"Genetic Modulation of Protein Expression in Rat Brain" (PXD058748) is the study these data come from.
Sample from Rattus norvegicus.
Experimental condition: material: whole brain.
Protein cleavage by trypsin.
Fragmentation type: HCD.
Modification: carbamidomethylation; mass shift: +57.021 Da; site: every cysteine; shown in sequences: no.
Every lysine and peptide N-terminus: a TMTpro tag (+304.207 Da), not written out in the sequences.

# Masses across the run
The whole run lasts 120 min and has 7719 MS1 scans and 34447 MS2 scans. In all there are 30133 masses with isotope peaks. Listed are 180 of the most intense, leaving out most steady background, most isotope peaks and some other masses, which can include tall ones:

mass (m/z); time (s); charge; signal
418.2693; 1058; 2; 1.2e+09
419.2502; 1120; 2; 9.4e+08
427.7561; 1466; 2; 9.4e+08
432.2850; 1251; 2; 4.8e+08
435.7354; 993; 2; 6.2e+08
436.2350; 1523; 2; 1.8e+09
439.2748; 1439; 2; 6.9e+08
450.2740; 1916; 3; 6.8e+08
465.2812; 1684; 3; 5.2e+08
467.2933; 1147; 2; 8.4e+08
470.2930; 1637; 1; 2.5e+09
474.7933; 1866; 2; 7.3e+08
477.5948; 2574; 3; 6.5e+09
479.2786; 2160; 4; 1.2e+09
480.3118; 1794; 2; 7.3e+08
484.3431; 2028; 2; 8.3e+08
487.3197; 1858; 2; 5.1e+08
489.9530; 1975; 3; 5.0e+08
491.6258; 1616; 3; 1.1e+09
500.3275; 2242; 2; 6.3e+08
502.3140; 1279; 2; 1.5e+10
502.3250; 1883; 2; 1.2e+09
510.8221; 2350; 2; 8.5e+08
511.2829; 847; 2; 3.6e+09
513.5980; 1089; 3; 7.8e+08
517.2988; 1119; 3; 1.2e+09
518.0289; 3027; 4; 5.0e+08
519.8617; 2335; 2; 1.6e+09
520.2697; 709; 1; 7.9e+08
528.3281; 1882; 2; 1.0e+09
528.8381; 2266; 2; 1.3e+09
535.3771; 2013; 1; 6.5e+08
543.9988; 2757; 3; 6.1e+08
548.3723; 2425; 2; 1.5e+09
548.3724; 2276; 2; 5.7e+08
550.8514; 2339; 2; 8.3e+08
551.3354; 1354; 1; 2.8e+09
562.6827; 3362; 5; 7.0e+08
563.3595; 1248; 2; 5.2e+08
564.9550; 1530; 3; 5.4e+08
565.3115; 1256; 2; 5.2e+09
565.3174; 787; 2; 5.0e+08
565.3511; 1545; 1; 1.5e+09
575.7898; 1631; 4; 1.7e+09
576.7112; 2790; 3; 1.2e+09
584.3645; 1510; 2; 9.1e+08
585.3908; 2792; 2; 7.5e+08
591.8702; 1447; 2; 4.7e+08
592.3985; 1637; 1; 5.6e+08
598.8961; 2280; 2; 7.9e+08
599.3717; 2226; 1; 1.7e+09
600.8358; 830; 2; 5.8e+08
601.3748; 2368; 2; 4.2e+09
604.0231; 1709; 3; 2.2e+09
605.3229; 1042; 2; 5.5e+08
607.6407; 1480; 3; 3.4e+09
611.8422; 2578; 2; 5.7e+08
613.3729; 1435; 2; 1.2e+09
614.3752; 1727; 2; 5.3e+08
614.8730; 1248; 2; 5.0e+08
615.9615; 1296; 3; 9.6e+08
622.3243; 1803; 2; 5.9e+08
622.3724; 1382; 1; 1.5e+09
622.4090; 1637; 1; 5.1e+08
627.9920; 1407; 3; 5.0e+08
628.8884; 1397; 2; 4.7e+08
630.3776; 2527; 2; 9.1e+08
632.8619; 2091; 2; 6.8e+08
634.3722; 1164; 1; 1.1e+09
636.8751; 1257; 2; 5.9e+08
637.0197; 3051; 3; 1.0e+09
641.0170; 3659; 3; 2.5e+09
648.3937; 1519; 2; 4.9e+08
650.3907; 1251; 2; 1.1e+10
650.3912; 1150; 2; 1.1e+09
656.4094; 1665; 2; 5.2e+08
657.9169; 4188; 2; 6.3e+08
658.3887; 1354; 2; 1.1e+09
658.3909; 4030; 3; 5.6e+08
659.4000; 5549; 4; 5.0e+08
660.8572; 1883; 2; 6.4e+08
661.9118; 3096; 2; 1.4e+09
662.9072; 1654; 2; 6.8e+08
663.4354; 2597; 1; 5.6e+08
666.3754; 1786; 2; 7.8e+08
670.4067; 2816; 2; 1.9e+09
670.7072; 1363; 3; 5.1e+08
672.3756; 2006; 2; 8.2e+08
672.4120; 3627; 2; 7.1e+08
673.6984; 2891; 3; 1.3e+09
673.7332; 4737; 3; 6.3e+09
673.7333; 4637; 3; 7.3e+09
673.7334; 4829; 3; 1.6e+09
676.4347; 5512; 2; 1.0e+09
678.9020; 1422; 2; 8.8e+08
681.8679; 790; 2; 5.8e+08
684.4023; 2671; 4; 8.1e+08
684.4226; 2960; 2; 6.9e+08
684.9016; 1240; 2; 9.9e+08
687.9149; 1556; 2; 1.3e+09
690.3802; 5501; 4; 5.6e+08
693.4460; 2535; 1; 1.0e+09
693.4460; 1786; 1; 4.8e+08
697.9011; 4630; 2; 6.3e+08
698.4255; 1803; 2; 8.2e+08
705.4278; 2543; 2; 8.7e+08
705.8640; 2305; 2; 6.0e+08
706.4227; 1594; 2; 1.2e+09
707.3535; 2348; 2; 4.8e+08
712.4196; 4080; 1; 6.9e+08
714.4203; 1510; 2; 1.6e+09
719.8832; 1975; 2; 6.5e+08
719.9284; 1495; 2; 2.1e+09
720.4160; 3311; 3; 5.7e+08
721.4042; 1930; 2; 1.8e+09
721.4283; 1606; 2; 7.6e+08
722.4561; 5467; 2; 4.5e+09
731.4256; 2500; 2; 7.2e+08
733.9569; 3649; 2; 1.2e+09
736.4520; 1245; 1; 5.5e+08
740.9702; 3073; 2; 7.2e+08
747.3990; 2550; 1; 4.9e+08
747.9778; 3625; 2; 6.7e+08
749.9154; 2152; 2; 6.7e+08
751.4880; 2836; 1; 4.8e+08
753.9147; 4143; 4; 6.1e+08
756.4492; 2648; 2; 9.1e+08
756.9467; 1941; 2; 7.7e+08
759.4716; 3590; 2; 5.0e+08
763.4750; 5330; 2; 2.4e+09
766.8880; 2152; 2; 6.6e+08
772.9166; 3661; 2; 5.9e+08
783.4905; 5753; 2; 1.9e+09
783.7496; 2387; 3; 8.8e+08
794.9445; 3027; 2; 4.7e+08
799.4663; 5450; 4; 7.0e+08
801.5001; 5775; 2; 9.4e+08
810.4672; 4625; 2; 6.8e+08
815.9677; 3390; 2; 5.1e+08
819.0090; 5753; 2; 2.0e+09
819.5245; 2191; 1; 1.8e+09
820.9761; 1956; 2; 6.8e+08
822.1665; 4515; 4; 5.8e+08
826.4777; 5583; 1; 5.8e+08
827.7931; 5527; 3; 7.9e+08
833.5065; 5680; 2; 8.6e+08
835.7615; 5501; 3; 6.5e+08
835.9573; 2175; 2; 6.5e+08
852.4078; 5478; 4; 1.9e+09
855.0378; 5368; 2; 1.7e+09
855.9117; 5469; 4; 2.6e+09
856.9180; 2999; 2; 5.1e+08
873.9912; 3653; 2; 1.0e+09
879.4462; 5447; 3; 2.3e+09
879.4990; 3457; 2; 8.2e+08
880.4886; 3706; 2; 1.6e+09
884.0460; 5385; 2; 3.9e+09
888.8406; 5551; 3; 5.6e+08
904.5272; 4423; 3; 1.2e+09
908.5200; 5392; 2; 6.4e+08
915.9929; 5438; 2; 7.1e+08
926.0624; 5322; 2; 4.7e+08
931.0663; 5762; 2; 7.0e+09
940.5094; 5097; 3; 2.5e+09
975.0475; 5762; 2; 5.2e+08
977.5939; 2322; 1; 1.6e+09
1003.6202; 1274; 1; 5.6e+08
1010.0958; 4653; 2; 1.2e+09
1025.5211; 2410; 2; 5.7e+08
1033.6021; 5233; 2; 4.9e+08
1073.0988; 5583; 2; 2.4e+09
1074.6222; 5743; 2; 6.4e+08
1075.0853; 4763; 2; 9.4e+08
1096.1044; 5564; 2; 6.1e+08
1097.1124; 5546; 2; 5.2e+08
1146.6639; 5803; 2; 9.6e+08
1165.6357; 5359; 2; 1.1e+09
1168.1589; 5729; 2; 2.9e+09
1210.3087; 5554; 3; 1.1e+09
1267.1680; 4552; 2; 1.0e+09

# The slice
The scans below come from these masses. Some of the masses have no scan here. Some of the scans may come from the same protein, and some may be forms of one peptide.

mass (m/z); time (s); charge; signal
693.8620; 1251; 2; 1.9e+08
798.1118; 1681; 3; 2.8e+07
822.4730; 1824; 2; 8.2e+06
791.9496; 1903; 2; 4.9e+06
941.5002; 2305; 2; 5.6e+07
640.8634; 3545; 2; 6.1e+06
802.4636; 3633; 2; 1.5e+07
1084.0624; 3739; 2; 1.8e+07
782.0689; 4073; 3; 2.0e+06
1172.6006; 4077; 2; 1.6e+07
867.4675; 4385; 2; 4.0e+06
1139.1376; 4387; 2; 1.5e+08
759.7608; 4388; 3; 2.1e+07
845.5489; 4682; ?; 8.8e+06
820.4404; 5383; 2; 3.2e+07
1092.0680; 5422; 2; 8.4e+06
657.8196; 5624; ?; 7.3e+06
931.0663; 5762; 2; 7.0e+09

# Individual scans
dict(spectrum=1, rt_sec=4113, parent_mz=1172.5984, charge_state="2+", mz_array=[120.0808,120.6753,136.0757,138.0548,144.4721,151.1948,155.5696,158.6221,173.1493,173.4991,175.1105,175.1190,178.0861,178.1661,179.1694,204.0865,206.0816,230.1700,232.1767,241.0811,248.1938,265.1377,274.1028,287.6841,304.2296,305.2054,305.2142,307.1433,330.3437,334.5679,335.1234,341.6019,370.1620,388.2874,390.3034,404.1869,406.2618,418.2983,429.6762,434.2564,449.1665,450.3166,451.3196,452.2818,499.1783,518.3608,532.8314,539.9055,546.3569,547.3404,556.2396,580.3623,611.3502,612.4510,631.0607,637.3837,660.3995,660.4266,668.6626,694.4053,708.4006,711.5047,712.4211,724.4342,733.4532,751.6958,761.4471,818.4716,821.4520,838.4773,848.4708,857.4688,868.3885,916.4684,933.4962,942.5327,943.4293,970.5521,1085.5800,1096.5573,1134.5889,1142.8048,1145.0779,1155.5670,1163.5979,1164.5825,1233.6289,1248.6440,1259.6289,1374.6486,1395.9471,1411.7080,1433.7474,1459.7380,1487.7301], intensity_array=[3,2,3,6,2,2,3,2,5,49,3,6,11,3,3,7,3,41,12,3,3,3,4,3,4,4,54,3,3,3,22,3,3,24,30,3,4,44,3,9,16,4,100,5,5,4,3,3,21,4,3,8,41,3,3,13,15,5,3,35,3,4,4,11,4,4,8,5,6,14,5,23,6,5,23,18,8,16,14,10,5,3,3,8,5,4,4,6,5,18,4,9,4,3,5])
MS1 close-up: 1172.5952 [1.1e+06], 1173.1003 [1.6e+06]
Fragment ions:
136.0757 → imm. Y
274.1028 → int(TGD)
305.2142 → intact tag
390.3034 → a1+
418.2983 → b1+
451.3196 → y1+
499.1783 → int(GDYY)
518.3608 → a2+
546.3569 → b2+
580.3623 → y2+
637.3837 → y3+
660.3995 → b3+
694.4053 → y4+
733.4532 → a4+
761.4471 → b4+
818.4716 → b5+
857.4688 → y5+
916.4684 → b6-NH3+
933.4962 → b6+
970.5521 → y6+
1085.5800 → y7+
1096.5573 → b7+
1163.5979 → parent-H2O++
1248.6440 → y8+
1259.6289 → b8+
1374.6486 → b9+
1411.7080 → y9+
1459.7380 → a10+
1487.7301 → b10+
Likeliest peptide: IQNTGDYYDLYGGEK (very high)

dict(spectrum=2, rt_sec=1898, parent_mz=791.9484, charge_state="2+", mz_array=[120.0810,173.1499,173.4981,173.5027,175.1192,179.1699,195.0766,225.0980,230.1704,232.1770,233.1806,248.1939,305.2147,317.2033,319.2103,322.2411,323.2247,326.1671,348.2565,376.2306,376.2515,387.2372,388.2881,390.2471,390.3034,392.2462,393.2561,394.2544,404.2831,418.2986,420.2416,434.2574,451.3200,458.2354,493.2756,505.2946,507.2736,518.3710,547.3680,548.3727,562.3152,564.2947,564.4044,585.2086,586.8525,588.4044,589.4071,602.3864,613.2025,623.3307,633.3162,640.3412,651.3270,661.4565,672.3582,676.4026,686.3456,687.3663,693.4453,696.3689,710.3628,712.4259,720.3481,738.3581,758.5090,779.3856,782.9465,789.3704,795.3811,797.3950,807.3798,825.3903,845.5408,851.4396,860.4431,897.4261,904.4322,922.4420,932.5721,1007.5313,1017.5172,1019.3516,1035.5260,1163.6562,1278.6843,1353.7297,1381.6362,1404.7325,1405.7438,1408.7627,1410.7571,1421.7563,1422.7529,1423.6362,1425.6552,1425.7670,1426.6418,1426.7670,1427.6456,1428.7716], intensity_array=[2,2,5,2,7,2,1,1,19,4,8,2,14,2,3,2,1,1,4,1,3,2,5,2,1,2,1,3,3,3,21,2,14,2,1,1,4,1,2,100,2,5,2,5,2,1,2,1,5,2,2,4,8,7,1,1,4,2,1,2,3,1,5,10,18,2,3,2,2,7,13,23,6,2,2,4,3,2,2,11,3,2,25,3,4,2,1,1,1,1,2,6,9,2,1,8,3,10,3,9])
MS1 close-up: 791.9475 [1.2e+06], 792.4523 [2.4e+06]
Fragment ions:
305.2147 → intact tag
392.2462 → a1+
420.2416 → b1+
451.3200 → y1+
507.2736 → b2+
548.3727 → y2+
564.2947 → b3+
623.3307 → a4+
633.3162 → b4-H2O+
651.3270 → b4+
661.4565 → y3+
710.3628 → a5+
720.3481 → b5-H2O+
738.3581 → b5+
758.5090 → y4+
782.9465 → parent-H2O++
797.3950 → a6+
807.3798 → b6-H2O+
825.3903 → b6+
845.5408 → y5+
904.4322 → b7-H2O+
922.4420 → b7+
932.5721 → y6+
1007.5313 → a8+
1017.5172 → b8-H2O+
1035.5260 → b8+
1163.6562 → y9+
Likeliest peptide: DSGSSSPLPK (very high)

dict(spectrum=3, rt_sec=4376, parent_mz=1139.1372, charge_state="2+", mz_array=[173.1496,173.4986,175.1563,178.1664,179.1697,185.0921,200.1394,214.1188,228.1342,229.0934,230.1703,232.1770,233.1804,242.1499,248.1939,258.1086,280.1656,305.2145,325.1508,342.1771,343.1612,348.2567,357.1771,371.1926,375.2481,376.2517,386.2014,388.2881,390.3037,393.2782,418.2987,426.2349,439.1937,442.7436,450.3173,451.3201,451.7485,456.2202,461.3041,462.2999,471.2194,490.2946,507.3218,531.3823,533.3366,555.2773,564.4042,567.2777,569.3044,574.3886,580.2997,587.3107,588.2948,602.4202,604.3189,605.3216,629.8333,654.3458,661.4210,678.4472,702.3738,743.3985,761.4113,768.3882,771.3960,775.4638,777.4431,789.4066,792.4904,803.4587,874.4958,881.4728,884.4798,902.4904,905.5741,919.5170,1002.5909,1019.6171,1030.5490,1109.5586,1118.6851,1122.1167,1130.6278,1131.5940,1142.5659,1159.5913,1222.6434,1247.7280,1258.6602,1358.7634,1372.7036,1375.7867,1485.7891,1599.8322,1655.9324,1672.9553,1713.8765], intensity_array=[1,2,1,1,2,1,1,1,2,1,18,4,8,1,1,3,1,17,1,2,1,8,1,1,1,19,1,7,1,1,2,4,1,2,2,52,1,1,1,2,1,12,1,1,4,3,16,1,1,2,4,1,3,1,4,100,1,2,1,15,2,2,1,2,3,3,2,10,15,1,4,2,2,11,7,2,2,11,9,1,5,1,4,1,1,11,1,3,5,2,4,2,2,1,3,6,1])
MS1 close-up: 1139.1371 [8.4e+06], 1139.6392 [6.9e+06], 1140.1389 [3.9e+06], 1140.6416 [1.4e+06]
Fragment ions:
185.0921 → int(PS)
200.1394 → int(NL-CO)
214.1188 → int(VN)
228.1342 → int(NL)
229.0934 → int(NN)
242.1499 → int(LQ)
258.1086 → int(QE)
305.2145 → intact tag
325.1508 → int(EVN-H2O)
342.1771 → int(NLN)
343.1612 → int(EVN)
348.2567 → a1+
357.1771 → int(QEV)
371.1926 → int(LQE)
376.2517 → b1+
426.2349 → int(PSLQ)
451.3201 → y1+
456.2202 → int(NLNN)
462.2999 → a2+
471.2194 → int(QEVN)
490.2946 → b2+
555.2773 → int(PSLQE)
564.4042 → y2+
587.3107 → b3-H2O+
588.2948 → b3-NH3+
605.3216 → b3+
654.3458 → int(PSLQEV)
661.4210 → y3-NH3+
678.4472 → y3+
702.3738 → b4+
761.4113 → a5+
771.3960 → b5-H2O+
775.4638 → y4-NH3+
789.4066 → b5+
792.4904 → y4+
874.4958 → a6+
884.4798 → b6-H2O+
902.4904 → b6+
905.5741 → y5+
1002.5909 → y6-NH3+
1019.6171 → y6+
1030.5490 → b7+
1118.6851 → y7+
1130.6278 → parent-NH3++
1131.5940 → a8+
1142.5659 → b8-NH3+
1159.5913 → b8+
1247.7280 → y8+
1258.6602 → b9+
1358.7634 → y9-NH3+
1372.7036 → b10+
1375.7867 → y9+
1485.7891 → b11+
1599.8322 → b12+
1655.9324 → y12-NH3+
1672.9553 → y12+
1713.8765 → b13+
Likeliest peptide: ANDPSLQEVNLNNIK (very high)

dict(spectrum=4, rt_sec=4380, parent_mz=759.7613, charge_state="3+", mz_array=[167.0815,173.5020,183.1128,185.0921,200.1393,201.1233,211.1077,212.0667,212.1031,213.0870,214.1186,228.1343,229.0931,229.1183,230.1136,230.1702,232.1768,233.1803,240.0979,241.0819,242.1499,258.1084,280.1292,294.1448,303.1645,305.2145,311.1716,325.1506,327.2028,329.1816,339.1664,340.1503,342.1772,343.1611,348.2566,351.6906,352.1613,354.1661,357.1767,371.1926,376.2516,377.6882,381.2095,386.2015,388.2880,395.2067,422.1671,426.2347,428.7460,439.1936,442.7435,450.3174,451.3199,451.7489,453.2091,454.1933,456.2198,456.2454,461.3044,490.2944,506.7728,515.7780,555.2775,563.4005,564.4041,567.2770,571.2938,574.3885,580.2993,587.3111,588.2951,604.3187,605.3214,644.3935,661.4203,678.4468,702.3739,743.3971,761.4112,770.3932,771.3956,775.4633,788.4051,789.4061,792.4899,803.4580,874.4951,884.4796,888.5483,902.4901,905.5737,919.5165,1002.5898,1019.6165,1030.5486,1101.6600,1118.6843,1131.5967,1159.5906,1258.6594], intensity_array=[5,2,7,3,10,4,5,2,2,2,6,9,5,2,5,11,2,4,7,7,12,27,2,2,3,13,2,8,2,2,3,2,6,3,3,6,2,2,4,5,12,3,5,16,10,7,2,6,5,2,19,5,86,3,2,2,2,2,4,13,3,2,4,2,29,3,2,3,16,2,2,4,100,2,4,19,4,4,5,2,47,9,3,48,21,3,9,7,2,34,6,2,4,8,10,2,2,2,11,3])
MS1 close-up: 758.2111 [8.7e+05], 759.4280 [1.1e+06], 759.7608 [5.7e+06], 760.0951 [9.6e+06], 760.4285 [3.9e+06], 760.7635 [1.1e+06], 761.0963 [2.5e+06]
The same neutral mass as scan 3, at another charge and at about the same time. Shared peaks include that scan's b9+, y1+, y2+, y3+, y4+, y5+, y6+ and y7+.
Fragment ions:
167.0815 → int(PS-H2O)
183.1128 → int(SL-H2O)
185.0921 → int(PS)
200.1393 → int(NL-CO)
201.1233 → int(SL)
211.1077 → int(EV-H2O)
213.0870 → int(DP)
214.1186 → int(VN)
228.1343 → int(NL)
229.0931 → int(NN)
229.1183 → int(EV)
230.1136 → int(QE-CO)
240.0979 → int(QE-H2O)
242.1499 → int(LQ)
258.1084 → int(QE)
305.2145 → intact tag
311.1716 → int(SLQ-H2O)
325.1506 → int(EVN-H2O)
327.2028 → int(VNL)
329.1816 → int(SLQ)
339.1664 → int(QEV-H2O)
342.1772 → int(NLN)
343.1611 → int(EVN)
348.2566 → a1+
357.1767 → int(QEV)
371.1926 → int(LQE)
376.2516 → b1+
426.2347 → int(PSLQ)
451.3199 → y1+
456.2198 → int(NLNN)
456.2454 → int(EVNL)
490.2944 → b2+
555.2775 → int(PSLQE)
564.4041 → y2+
587.3111 → b3-H2O+
588.2951 → b3-NH3+
605.3214 → b3+
661.4203 → y3-NH3+
678.4468 → y3+
702.3739 → b4+
761.4112 → a5+
771.3956 → b5-H2O+
775.4633 → y4-NH3+
789.4061 → b5+
792.4899 → y4+
874.4951 → a6+
884.4796 → b6-H2O+
888.5483 → y5-NH3+
902.4901 → b6+
905.5737 → y5+
1002.5898 → y6-NH3+
1019.6165 → y6+
1030.5486 → b7+
1101.6600 → y7-NH3+
1118.6843 → y7+
1131.5967 → a8+
1159.5906 → b8+
1258.6594 → b9+
Likeliest peptide: ANDPSLQEVNLNNIK (very high)

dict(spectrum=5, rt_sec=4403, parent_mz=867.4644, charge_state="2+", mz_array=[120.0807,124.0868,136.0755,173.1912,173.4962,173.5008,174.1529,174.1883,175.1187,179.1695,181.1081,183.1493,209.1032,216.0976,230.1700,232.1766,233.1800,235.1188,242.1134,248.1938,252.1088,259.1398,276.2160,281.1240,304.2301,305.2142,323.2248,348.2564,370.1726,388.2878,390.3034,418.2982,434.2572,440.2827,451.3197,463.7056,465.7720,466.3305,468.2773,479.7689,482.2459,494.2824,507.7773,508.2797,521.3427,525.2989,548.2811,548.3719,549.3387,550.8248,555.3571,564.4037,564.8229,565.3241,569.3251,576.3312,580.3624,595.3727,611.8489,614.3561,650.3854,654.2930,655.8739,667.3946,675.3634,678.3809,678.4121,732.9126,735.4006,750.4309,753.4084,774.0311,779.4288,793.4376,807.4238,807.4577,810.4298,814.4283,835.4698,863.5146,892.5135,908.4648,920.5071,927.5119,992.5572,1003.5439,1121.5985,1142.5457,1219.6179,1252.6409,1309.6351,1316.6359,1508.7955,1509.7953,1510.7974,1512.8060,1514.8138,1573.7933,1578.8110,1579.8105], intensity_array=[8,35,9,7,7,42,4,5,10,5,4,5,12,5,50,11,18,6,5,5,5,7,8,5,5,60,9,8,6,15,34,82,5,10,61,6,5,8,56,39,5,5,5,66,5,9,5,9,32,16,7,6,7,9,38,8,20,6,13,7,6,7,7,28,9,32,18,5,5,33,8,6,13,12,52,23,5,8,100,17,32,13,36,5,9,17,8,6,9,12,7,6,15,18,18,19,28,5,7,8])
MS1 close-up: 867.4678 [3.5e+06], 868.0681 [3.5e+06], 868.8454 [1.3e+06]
Fragment ions:
305.2142 → intact tag
390.3034 → a1+
418.2982 → b1+
451.3197 → y1+
521.3427 → a2+
549.3387 → b2+
580.3624 → y2+
650.3854 → a3+
667.3946 → y3+
678.3809 → b3+
750.4309 → y4-CH4SO+
779.4288 → a4+
807.4238 → b4+
814.4283 → y4+
835.4698 → parent-CH4SO++
863.5146 → y5-CH4SO+
892.5135 → a5+
920.5071 → b5+
927.5119 → y5+
992.5572 → y6-CH4SO+
1003.5439 → b6-CH4SO+
1121.5985 → y7-CH4SO+
1219.6179 → b8-CH4SO+
1252.6409 → y8-CH4SO+
1316.6359 → y8+
Likeliest peptide: LMEEIM[Oxidation]SEK (very high)

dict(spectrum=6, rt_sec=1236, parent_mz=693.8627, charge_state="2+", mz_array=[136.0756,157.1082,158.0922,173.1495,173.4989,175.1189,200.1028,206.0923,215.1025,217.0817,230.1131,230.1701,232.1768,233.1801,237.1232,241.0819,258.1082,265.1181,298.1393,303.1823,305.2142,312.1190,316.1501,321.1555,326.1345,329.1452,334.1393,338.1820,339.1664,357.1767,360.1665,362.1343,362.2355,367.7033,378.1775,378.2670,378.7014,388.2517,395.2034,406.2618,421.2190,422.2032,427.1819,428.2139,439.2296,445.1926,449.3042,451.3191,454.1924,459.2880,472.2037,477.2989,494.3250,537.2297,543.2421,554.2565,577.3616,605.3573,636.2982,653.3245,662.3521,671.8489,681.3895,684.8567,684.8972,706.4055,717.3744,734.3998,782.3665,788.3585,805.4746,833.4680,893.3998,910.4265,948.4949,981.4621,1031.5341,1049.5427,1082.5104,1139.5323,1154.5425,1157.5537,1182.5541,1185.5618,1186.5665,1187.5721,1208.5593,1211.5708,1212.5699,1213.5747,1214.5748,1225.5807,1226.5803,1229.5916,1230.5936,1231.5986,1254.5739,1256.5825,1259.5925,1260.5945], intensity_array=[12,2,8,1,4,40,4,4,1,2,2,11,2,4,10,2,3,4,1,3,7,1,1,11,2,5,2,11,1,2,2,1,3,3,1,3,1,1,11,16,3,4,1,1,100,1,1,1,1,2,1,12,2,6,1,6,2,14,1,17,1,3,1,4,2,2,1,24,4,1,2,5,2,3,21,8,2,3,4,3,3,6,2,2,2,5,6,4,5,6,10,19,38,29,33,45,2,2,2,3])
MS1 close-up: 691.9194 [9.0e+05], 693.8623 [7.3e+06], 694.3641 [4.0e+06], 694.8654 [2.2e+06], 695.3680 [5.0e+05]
Fragment ions:
136.0756 → imm. Y
157.1082 → y1-H2O+
158.0922 → y1-NH3+
175.1189 → y1+
200.1028 → int(AQ)
215.1025 → int(VD)
217.0817 → int(DT)
230.1131 → int(QE-CO)
237.1232 → int(TY-CO)
258.1082 → int(QE)
265.1181 → int(TY)
298.1393 → int(VDT-H2O)
305.2142 → intact tag
316.1501 → int(VDT)
321.1555 → y2-NH3+
329.1452 → int(AQE)
338.1820 → y2+
339.1664 → int(QEV-H2O)
357.1767 → int(QEV)
378.2670 → a1+
406.2618 → b1+
421.2190 → y3-H2O+
422.2032 → y3-NH3+
428.2139 → int(AQEV)
439.2296 → y3+
445.1926 → int(EVDT)
449.3042 → a2+
459.2880 → b2-H2O+
472.2037 → int(QEVD)
477.2989 → b2+
537.2297 → y4-NH3+
554.2565 → y4+
577.3616 → a3+
605.3573 → b3+
636.2982 → y5-NH3+
653.3245 → y5+
684.8567 → parent-H2O++
706.4055 → a4+
717.3744 → b4-NH3+
734.3998 → b4+
782.3665 → y6+
805.4746 → a5+
833.4680 → b5+
893.3998 → y7-NH3+
910.4265 → y7+
948.4949 → b6+
981.4621 → y8+
1031.5341 → b7-H2O+
1049.5427 → b7+
Likeliest peptide: TAQEVDTYR (very high)

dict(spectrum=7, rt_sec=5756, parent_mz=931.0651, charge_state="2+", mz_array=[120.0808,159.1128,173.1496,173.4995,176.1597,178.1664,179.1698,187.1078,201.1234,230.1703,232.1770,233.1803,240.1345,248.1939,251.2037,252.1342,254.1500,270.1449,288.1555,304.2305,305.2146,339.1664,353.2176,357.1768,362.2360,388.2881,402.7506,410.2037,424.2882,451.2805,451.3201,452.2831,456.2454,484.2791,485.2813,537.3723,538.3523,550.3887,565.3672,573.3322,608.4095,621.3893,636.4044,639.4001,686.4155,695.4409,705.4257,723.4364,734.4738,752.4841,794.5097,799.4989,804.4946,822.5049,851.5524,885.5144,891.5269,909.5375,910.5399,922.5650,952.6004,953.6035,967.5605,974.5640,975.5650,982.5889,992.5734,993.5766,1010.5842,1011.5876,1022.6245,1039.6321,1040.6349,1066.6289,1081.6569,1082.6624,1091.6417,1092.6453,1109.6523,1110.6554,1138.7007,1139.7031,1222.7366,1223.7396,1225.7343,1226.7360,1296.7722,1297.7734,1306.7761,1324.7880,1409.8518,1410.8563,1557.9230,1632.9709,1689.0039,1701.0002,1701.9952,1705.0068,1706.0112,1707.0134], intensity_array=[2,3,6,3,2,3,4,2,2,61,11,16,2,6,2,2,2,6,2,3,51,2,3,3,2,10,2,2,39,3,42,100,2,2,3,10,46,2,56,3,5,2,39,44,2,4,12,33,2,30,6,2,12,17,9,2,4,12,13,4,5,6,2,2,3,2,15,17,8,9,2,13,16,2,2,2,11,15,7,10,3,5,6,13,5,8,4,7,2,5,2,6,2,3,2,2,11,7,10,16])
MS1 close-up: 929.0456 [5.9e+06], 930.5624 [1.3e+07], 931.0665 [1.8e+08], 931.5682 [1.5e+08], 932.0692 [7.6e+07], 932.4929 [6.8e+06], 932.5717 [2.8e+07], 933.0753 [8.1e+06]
Fragment ions:
120.0808 → imm. F
159.1128 → int(SV-CO)
187.1078 → int(SV)
201.1234 → int(TV)
270.1449 → int(VST-H2O)
288.1555 → int(VST)
305.2146 → intact tag
424.2882 → a1+
451.3201 → y1+
452.2831 → b1+
537.3723 → a2+
538.3523 → y2+
565.3672 → b2+
608.4095 → a3+
621.3893 → y3-H2O+
636.4044 → b3+
639.4001 → y3+
695.4409 → a4+
705.4257 → y11++
723.4364 → b4+
734.4738 → y4-H2O+
752.4841 → y4+
794.5097 → a5+
804.4946 → b5-H2O+
822.5049 → b5+
851.5524 → y5+
891.5269 → b6-H2O+
909.5375 → b6+
910.5399 → b6+ 13C
952.6004 → y6+
953.6035 → y6+ 13C
982.5889 → a7+
992.5734 → b7-H2O+
993.5766 → b7-H2O+ 13C
1010.5842 → b7+
1011.5876 → b7+ 13C
1039.6321 → y7+
1040.6349 → y7+ 13C
1081.6569 → a8+
1082.6624 → a8+ 13C
1091.6417 → b8-H2O+
1109.6523 → b8+
1138.7007 → y8+
1222.7366 → b9+
1225.7343 → y9+
1296.7722 → y10+
1409.8518 → y11+
Likeliest peptide: FLASVSTVLTSK (very high)

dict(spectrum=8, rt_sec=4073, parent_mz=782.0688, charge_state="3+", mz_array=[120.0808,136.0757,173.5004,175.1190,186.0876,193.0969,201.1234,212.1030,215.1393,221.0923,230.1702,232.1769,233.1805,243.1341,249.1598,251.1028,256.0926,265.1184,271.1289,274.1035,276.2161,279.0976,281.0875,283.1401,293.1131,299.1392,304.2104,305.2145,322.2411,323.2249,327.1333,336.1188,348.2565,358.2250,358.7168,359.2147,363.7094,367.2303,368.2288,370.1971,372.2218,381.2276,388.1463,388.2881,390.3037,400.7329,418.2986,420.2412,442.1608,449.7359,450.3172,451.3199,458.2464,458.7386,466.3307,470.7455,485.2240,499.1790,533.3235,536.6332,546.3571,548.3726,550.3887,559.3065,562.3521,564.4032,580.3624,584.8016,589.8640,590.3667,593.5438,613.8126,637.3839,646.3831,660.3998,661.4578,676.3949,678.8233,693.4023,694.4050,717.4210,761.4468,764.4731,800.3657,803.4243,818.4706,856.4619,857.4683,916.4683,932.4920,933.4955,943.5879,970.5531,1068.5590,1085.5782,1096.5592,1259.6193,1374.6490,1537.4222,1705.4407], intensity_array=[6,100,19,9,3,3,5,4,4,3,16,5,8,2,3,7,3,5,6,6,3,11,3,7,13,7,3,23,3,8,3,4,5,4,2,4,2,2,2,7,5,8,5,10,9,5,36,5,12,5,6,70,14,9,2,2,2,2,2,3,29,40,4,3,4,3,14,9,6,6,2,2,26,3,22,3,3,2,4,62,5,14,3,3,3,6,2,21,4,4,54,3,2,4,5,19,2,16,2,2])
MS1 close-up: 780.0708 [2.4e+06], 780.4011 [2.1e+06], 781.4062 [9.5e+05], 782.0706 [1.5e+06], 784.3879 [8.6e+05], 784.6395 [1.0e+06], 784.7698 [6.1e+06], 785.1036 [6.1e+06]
The same neutral mass as scan 1, in a different charge state. The peaks in common include scan 1's b9+, y1+, y2+, y3+, y4+, y5+, y6+ and y7+.
Fragment ions:
136.0757 → imm. Y
193.0969 → int(YG-CO)
221.0923 → int(YG)
251.1028 → int(DY-CO)
256.0926 → int(TGD-H2O)
274.1035 → int(TGD)
279.0976 → int(DY)
299.1392 → int(YY-CO)
305.2145 → intact tag
327.1333 → int(YY)
336.1188 → int(GDY)
388.1463 → int(NTGD)
390.3037 → a1+
418.2986 → b1+
442.1608 → int(DYY)
451.3199 → y1+
499.1790 → int(GDYY)
546.3571 → b2+
562.3521 → y2-H2O+
580.3624 → y2+
637.3839 → y3+
660.3998 → b3+
676.3949 → y4-H2O+
694.4050 → y4+
761.4468 → b4+
818.4706 → b5+
857.4683 → y5+
916.4683 → b6-NH3+
933.4955 → b6+
970.5531 → y6+
1068.5590 → y7-NH3+
1085.5782 → y7+
1096.5592 → b7+
1259.6193 → b8+
1374.6490 → b9+
Likeliest peptide: IQNTGDYYDLYGGEK (very high)

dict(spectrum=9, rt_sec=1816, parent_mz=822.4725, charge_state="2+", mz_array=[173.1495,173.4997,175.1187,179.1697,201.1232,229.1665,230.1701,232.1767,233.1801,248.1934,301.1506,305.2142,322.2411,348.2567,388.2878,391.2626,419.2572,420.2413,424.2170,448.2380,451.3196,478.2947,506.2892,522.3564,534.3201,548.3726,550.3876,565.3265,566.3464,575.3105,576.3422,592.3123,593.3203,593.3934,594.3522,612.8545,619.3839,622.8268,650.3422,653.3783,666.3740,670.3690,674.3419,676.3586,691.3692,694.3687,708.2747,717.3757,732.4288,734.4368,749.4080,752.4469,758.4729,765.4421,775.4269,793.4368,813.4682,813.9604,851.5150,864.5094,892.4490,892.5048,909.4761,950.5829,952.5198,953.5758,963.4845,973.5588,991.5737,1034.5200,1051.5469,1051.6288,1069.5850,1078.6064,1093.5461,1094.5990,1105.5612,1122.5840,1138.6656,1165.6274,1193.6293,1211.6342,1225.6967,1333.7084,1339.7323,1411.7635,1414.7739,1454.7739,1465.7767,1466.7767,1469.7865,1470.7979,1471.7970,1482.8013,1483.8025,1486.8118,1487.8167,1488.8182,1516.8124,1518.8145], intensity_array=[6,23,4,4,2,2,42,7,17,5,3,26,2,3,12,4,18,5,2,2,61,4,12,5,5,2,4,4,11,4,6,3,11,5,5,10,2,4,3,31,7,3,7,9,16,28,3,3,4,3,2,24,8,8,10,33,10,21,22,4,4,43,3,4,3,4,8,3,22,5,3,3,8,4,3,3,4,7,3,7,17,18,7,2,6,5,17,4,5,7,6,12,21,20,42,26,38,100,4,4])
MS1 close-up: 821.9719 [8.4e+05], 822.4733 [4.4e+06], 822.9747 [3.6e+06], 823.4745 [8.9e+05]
Fragment ions:
305.2142 → intact tag
391.2626 → a1+
419.2572 → b1+
451.3196 → y1+
478.2947 → a2+
506.2892 → b2+
565.3265 → a3+
566.3464 → y2+
575.3105 → b3-H2O+
593.3203 → b3+
653.3783 → y3+
666.3740 → a4+
676.3586 → b4-H2O+
694.3687 → b4+
734.4368 → y4-H2O+
752.4469 → y4+
765.4421 → a5+
775.4269 → b5-H2O+
793.4368 → b5+
813.4682 → parent-H2O++
813.9604 → parent-NH3++
851.5150 → y5+
864.5094 → a6+
892.5048 → b6+
950.5829 → y6+
973.5588 → b7-H2O+
991.5737 → b7+
1051.6288 → y7+
1078.6064 → b8+
1138.6656 → y8+
1193.6293 → b9+
1225.6967 → y9+
Likeliest peptide: NSSTVVVSDK (very high)

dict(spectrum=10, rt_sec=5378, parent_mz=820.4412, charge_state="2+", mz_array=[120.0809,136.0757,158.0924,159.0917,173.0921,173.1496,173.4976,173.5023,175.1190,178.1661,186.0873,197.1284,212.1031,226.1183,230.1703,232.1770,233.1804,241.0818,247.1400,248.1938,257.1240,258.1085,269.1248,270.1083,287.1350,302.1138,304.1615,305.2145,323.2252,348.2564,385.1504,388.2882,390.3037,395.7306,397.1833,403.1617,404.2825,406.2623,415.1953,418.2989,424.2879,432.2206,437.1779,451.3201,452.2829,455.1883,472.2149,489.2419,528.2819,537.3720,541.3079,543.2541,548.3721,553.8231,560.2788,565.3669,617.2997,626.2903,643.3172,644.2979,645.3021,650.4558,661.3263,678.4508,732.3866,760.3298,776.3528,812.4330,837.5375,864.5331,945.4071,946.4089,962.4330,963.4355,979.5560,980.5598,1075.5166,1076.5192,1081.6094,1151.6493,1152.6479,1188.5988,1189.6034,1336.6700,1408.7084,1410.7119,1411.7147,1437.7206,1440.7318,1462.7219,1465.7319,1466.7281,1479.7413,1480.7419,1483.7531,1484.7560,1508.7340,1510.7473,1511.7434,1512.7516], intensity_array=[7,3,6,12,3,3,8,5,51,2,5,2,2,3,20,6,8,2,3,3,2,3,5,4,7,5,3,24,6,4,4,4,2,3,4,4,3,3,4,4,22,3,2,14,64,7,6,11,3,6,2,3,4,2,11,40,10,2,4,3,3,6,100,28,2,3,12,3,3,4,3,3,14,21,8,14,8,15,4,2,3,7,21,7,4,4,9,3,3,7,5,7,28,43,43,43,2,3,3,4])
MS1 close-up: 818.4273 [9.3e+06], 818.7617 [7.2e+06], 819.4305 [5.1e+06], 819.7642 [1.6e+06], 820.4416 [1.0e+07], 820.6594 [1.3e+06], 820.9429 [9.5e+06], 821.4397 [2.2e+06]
Fragment ions:
120.0809 → imm. F
158.0924 → y1-NH3+
159.0917 → imm. W
173.0921 → int(TA)
175.1190 → y1+
186.0873 → int(GQ)
257.1240 → int(AGQ)
258.1085 → int(QE)
287.1350 → y2-NH3+
302.1138 → int(WD)
304.1615 → y2+
305.2145 → intact tag
385.1504 → int(WDT-H2O)
403.1617 → int(WDT)
415.1953 → y3-NH3+
424.2879 → a1+
432.2206 → y3+
452.2829 → b1+
472.2149 → y4-NH3+
489.2419 → y4+
528.2819 → int(LIWD)
537.3720 → a2+
543.2541 → y5-NH3+
560.2788 → y5+
565.3669 → b2+
643.3172 → y6-H2O+
644.2979 → y6-NH3+
650.4558 → a3+
661.3263 → y6+
678.4508 → b3+
776.3528 → y7+
864.5331 → b4+
945.4071 → y8-NH3+
946.4089 → y8-NH3+ 13C
962.4330 → y8+
979.5560 → b5+
1075.5166 → y9+
1151.6493 → b7+
1152.6479 → b7+ 13C
1188.5988 → y10+
Likeliest peptide: FLIWDTAGQER (very high)

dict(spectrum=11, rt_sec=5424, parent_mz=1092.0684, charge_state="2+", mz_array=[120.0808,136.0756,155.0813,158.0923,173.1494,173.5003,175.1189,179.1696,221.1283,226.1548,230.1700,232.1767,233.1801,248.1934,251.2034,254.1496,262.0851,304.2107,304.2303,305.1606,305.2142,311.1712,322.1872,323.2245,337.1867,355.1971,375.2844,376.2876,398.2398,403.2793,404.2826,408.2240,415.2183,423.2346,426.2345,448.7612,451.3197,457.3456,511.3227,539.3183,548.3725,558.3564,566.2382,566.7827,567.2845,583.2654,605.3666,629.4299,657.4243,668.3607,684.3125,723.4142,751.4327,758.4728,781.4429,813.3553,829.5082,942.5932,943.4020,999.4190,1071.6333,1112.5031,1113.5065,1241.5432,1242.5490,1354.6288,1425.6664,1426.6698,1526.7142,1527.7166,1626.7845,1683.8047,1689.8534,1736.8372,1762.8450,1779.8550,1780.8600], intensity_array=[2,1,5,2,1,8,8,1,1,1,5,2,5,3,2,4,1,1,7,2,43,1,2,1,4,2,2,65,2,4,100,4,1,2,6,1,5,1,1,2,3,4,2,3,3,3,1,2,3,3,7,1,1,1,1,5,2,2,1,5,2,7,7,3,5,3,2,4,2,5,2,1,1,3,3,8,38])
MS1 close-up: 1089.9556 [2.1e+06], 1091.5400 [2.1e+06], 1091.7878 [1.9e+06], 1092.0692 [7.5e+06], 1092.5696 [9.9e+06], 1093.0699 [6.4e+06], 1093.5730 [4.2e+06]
Fragment ions:
120.0808 → imm. F
155.0813 → int(PG)
158.0923 → y1-NH3+
175.1189 → y1+
254.1496 → int(PGV)
262.0851 → int(TC)
305.1606 → y2-NH3+
305.2142 → intact tag
322.1872 → y2+
355.1971 → int(PGVT)
376.2876 → a1+
404.2826 → b1+
415.2183 → int(TAIE)
423.2346 → y3+
426.2345 → int(PGVTA)
539.3183 → int(PGVTAI)
558.3564 → b3+
566.2382 → y4-NH3+
583.2654 → y4+
629.4299 → a4+
657.4243 → b4+
684.3125 → y5+
758.4728 → b5+
813.3553 → y6+
829.5082 → b6+
942.5932 → b7+
999.4190 → y8+
1071.6333 → b8+
1112.5031 → y9+
1113.5065 → y9+ 13C
1241.5432 → y10+
1354.6288 → y11+
1425.6664 → y12+
1426.6698 → y12+ 13C
1526.7142 → y13+
1762.8450 → y16-NH3+
1779.8550 → y16+
Likeliest peptide: VPGVTAIELGEETCTFR (very high)

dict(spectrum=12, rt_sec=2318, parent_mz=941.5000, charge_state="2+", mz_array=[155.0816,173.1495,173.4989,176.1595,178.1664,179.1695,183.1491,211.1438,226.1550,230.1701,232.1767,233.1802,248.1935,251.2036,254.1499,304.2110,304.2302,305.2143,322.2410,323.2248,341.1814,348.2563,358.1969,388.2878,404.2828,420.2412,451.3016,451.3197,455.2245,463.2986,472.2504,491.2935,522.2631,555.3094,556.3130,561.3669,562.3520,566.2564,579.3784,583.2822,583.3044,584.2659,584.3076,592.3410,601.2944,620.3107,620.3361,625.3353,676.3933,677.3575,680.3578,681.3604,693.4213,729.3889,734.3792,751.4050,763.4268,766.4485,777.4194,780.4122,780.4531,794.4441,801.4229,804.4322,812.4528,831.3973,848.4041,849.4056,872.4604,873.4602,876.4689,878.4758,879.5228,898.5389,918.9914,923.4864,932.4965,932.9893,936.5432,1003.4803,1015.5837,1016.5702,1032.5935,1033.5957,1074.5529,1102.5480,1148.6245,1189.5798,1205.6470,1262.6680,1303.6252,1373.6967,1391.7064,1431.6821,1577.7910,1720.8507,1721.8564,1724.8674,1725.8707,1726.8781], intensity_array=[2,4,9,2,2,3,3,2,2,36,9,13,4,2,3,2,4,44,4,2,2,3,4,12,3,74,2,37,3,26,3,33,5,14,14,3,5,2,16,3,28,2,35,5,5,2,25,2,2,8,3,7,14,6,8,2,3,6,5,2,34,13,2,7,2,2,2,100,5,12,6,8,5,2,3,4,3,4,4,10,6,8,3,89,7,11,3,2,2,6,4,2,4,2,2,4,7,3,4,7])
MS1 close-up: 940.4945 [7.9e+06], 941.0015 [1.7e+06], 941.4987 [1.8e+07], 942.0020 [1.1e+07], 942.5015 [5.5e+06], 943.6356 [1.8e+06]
Fragment ions:
155.0816 → int(PG)
254.1499 → int(PGV)
305.2143 → intact tag
341.1814 → int(PGVS)
451.3197 → y1+
455.2245 → int(PGVSN)
463.2986 → a1+
491.2935 → b1+
561.3669 → y2-H2O+
562.3520 → y2-NH3+
579.3784 → y2+
583.2822 → int(PGVSNQ)
592.3410 → a2+
620.3361 → b2+
676.3933 → y3-NH3+
677.3575 → b3+
693.4213 → y3+
734.3792 → b4+
763.4268 → y4-NH3+
780.4531 → y4+
831.3973 → b5-H2O+
849.4056 → b5+
879.5228 → y5+
932.4965 → parent-H2O++
932.9893 → parent-NH3++
936.5432 → y6+
1003.4803 → b7+
1015.5837 → y7-H2O+
1016.5702 → y7-NH3+
1033.5957 → y7+
1074.5529 → a8+
1102.5480 → b8+
1148.6245 → y8+
1189.5798 → b9+
1205.6470 → y9+
1262.6680 → y10+
1303.6252 → b10+
1373.6967 → y11-H2O+
1391.7064 → y11+
1431.6821 → b11+
Likeliest peptide: WEGGDPGVSNQK (very high)

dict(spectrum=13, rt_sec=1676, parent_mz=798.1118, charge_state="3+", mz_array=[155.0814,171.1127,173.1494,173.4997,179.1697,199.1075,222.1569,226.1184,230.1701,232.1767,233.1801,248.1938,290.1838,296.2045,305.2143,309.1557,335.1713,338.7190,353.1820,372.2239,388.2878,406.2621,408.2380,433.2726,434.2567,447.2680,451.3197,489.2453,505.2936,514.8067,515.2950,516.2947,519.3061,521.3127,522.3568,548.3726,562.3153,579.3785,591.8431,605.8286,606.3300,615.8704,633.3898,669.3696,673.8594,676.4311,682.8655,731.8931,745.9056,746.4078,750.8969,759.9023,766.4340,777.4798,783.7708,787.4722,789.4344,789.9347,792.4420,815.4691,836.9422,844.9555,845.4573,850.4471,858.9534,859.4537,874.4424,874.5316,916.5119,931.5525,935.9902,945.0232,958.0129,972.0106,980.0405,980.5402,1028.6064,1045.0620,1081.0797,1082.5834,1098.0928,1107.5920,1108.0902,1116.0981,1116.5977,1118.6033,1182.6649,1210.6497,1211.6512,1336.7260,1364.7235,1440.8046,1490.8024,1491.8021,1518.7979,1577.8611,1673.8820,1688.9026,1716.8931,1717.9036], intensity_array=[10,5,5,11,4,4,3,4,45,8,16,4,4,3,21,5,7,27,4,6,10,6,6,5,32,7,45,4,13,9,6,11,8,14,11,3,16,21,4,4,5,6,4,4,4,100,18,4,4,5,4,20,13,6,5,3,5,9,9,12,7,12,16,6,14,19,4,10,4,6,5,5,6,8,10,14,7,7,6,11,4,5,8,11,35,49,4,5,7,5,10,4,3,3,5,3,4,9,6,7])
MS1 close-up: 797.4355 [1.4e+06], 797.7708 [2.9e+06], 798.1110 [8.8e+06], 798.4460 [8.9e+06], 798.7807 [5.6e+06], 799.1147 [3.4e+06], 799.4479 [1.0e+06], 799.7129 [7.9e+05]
Fragment ions:
155.0814 → int(GP)
171.1127 → int(PT-CO)
199.1075 → int(PT)
226.1184 → int(AGP)
305.2143 → intact tag
309.1557 → int(GPGP)
338.7190 → y4++
353.1820 → int(PGPT)
406.2621 → a1+
408.2380 → b5++
434.2567 → b1+
451.3197 → y1+
505.2936 → b2+
514.8067 → y8++
522.3568 → y2+
562.3153 → b3+
579.3785 → y3+
591.8431 → y10++
605.8286 → b10++
606.3300 → b10++ 13C
673.8594 → b12-H2O++
676.4311 → y4+
682.8655 → b12++
750.8969 → b14-H2O++
759.9023 → b14++
777.4798 → y5+
787.4722 → a5+
789.4344 → y15++
789.9347 → y15++ 13C
792.4420 → parent-NH3+++
815.4691 → b5+
850.4471 → b16-NH3++
858.9534 → b16++
859.4537 → b16++ 13C
874.5316 → y6+
931.5525 → y7+
935.9902 → b18++
980.0405 → y19++
980.5402 → y19++ 13C
1028.6064 → y8+
1210.6497 → b10+
1211.6512 → b10+ 13C
1336.7260 → a12+
1364.7235 → b12+
1490.8024 → a14+
1491.8021 → a14+ 13C
1518.7979 → b14+
1577.8611 → y15+
1688.9026 → a16+
1716.8931 → b16+
1717.9036 → b16+ 13C
Likeliest peptide: EAGPRPPGSGPGPGPTPGAK (very high)

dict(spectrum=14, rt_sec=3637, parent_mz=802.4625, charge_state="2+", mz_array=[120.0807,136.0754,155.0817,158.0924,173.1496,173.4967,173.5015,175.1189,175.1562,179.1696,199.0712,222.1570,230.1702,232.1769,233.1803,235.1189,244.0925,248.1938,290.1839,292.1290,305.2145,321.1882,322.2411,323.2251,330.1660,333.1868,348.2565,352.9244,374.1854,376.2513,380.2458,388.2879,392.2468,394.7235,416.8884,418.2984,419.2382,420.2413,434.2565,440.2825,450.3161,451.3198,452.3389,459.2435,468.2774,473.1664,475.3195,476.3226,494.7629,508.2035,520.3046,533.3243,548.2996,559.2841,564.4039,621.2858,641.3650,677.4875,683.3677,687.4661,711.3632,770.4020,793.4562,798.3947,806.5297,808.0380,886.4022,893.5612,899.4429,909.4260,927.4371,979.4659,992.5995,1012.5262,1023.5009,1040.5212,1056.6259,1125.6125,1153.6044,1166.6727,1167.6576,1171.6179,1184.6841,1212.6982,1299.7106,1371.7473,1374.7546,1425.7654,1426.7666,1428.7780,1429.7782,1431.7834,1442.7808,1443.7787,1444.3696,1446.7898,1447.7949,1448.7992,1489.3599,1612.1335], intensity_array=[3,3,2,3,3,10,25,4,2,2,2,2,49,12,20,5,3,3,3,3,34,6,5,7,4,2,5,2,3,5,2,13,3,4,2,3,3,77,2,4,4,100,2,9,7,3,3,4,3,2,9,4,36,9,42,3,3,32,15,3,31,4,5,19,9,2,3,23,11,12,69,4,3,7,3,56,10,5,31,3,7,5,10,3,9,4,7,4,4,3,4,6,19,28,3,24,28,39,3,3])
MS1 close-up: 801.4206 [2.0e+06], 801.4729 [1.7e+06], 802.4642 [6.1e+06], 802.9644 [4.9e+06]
Fragment ions:
136.0754 → imm. Y
292.1290 → int(QY)
305.2145 → intact tag
330.1660 → int(SEL)
392.2468 → a1+
420.2413 → b1+
451.3198 → y1+
508.2035 → int(QYSE)
520.3046 → a2+
548.2996 → b2+
564.4039 → y2+
677.4875 → y3+
683.3677 → a3+
711.3632 → b3+
770.4020 → a4+
793.4562 → parent-H2O++
798.3947 → b4+
806.5297 → y4+
893.5612 → y5+
899.4429 → a5+
909.4260 → b5-H2O+
927.4371 → b5+
1012.5262 → a6+
1023.5009 → b6-NH3+
1040.5212 → b6+
1056.6259 → y6+
1125.6125 → a7+
1153.6044 → b7+
1166.6727 → y7-H2O+
1167.6576 → y7-NH3+
1184.6841 → y7+
Likeliest peptide: DQYSELLK (very high)

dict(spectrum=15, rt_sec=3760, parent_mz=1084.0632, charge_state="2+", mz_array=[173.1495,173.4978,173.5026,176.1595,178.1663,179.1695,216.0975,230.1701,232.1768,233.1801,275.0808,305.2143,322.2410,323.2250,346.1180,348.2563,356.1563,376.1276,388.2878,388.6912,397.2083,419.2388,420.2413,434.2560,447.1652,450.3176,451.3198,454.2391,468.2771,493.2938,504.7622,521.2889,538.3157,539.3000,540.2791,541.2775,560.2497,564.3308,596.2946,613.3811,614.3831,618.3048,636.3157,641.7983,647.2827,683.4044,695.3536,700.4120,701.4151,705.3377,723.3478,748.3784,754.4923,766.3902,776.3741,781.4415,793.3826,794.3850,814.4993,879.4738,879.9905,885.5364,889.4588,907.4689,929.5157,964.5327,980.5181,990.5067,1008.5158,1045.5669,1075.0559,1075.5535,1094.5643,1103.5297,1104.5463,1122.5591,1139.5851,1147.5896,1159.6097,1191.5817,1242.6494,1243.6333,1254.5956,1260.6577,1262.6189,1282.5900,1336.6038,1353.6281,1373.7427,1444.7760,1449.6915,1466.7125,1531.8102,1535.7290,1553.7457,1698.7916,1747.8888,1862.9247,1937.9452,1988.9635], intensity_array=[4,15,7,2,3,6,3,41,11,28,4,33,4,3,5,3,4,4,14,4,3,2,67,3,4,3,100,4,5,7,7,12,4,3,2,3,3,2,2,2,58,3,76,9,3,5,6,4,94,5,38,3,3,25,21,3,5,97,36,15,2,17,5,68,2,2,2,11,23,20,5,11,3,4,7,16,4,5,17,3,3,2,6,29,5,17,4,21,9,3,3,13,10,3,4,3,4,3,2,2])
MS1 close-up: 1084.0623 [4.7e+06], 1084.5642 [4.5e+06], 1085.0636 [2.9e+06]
Fragment ions:
216.0975 → int(TN)
275.0808 → int(NC)
305.2143 → intact tag
346.1180 → int(NCA)
376.1276 → int(TNC)
420.2413 → b1+
447.1652 → int(TNCA)
451.3198 → y1+
493.2938 → a2+
521.2889 → b2+
614.3831 → y2+
618.3048 → b3-H2O+
636.3157 → b3+
683.4044 → y3-H2O+
695.3536 → a4+
701.4151 → y3+
705.3377 → b4-H2O+
723.3478 → b4+
766.3902 → a5+
776.3741 → b5-H2O+
794.3850 → b5+
814.4993 → y4+
879.4738 → a6+
885.5364 → y5+
889.4588 → b6-H2O+
907.4689 → b6+
980.5181 → a7+
990.5067 → b7-H2O+
1008.5158 → b7+
1045.5669 → y6+
1075.0559 → parent-H2O++
1075.5535 → parent-NH3++
1094.5643 → a8+
1104.5463 → b8-H2O+
1122.5591 → b8+
1159.6097 → y7+
1242.6494 → y8-H2O+
1243.6333 → y8-NH3+
1254.5956 → a9+
1260.6577 → y8+
1282.5900 → b9+
1336.6038 → b10-NH3+
1353.6281 → b10+
1373.7427 → y9+
1444.7760 → y10+
1449.6915 → b11-NH3+
1466.7125 → b11+
1531.8102 → y11+
1535.7290 → b12-H2O+
1553.7457 → b12+
1698.7916 → b13-H2O+
1747.8888 → y13+
Likeliest peptide: DTDSAITNCALSYK (very high)

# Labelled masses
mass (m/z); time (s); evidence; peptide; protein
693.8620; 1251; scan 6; TAQEVDTYR; Ddx5
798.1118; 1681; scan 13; EAGPRPPGSGPGPGPTPGAK; Bsn
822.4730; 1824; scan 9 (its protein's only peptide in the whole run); NSSTVVVSDK; Ppp1r10 (rests on one peptide)
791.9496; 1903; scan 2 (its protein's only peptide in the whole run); DSGSSSPLPK; Glcci1 (rests on one peptide)
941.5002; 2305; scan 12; WEGGDPGVSNQK; Hspa12a
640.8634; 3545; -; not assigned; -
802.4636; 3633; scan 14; DQYSELLK; Evi5
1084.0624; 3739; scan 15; DTDSAITNCALSYK; Tnc
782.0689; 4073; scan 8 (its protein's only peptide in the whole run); IQNTGDYYDLYGGEK; Ptpn11 (rests on one peptide)
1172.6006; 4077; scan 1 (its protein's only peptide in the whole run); IQNTGDYYDLYGGEK; Ptpn11 (rests on one peptide)
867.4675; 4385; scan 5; LMEEIM[Oxidation]SEK; Ddx5
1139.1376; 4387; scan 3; ANDPSLQEVNLNNIK; Tmod2
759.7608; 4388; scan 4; ANDPSLQEVNLNNIK; Tmod2
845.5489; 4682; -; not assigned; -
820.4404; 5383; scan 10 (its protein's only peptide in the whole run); FLIWDTAGQER; Rab31 (rests on one peptide)
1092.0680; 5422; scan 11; VPGVTAIELGEETCTFR; Fxr2
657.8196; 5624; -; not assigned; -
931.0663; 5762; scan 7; FLASVSTVLTSK; Hba1 (or a close relative)

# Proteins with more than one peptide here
- Scans 5 and 6: 2 peptides of Probable ATP-dependent RNA helicase DDX5 (Ddx5, A0A8I6G4Y3). These scans cover residues 71-79 and 334-342 of its 617 residues.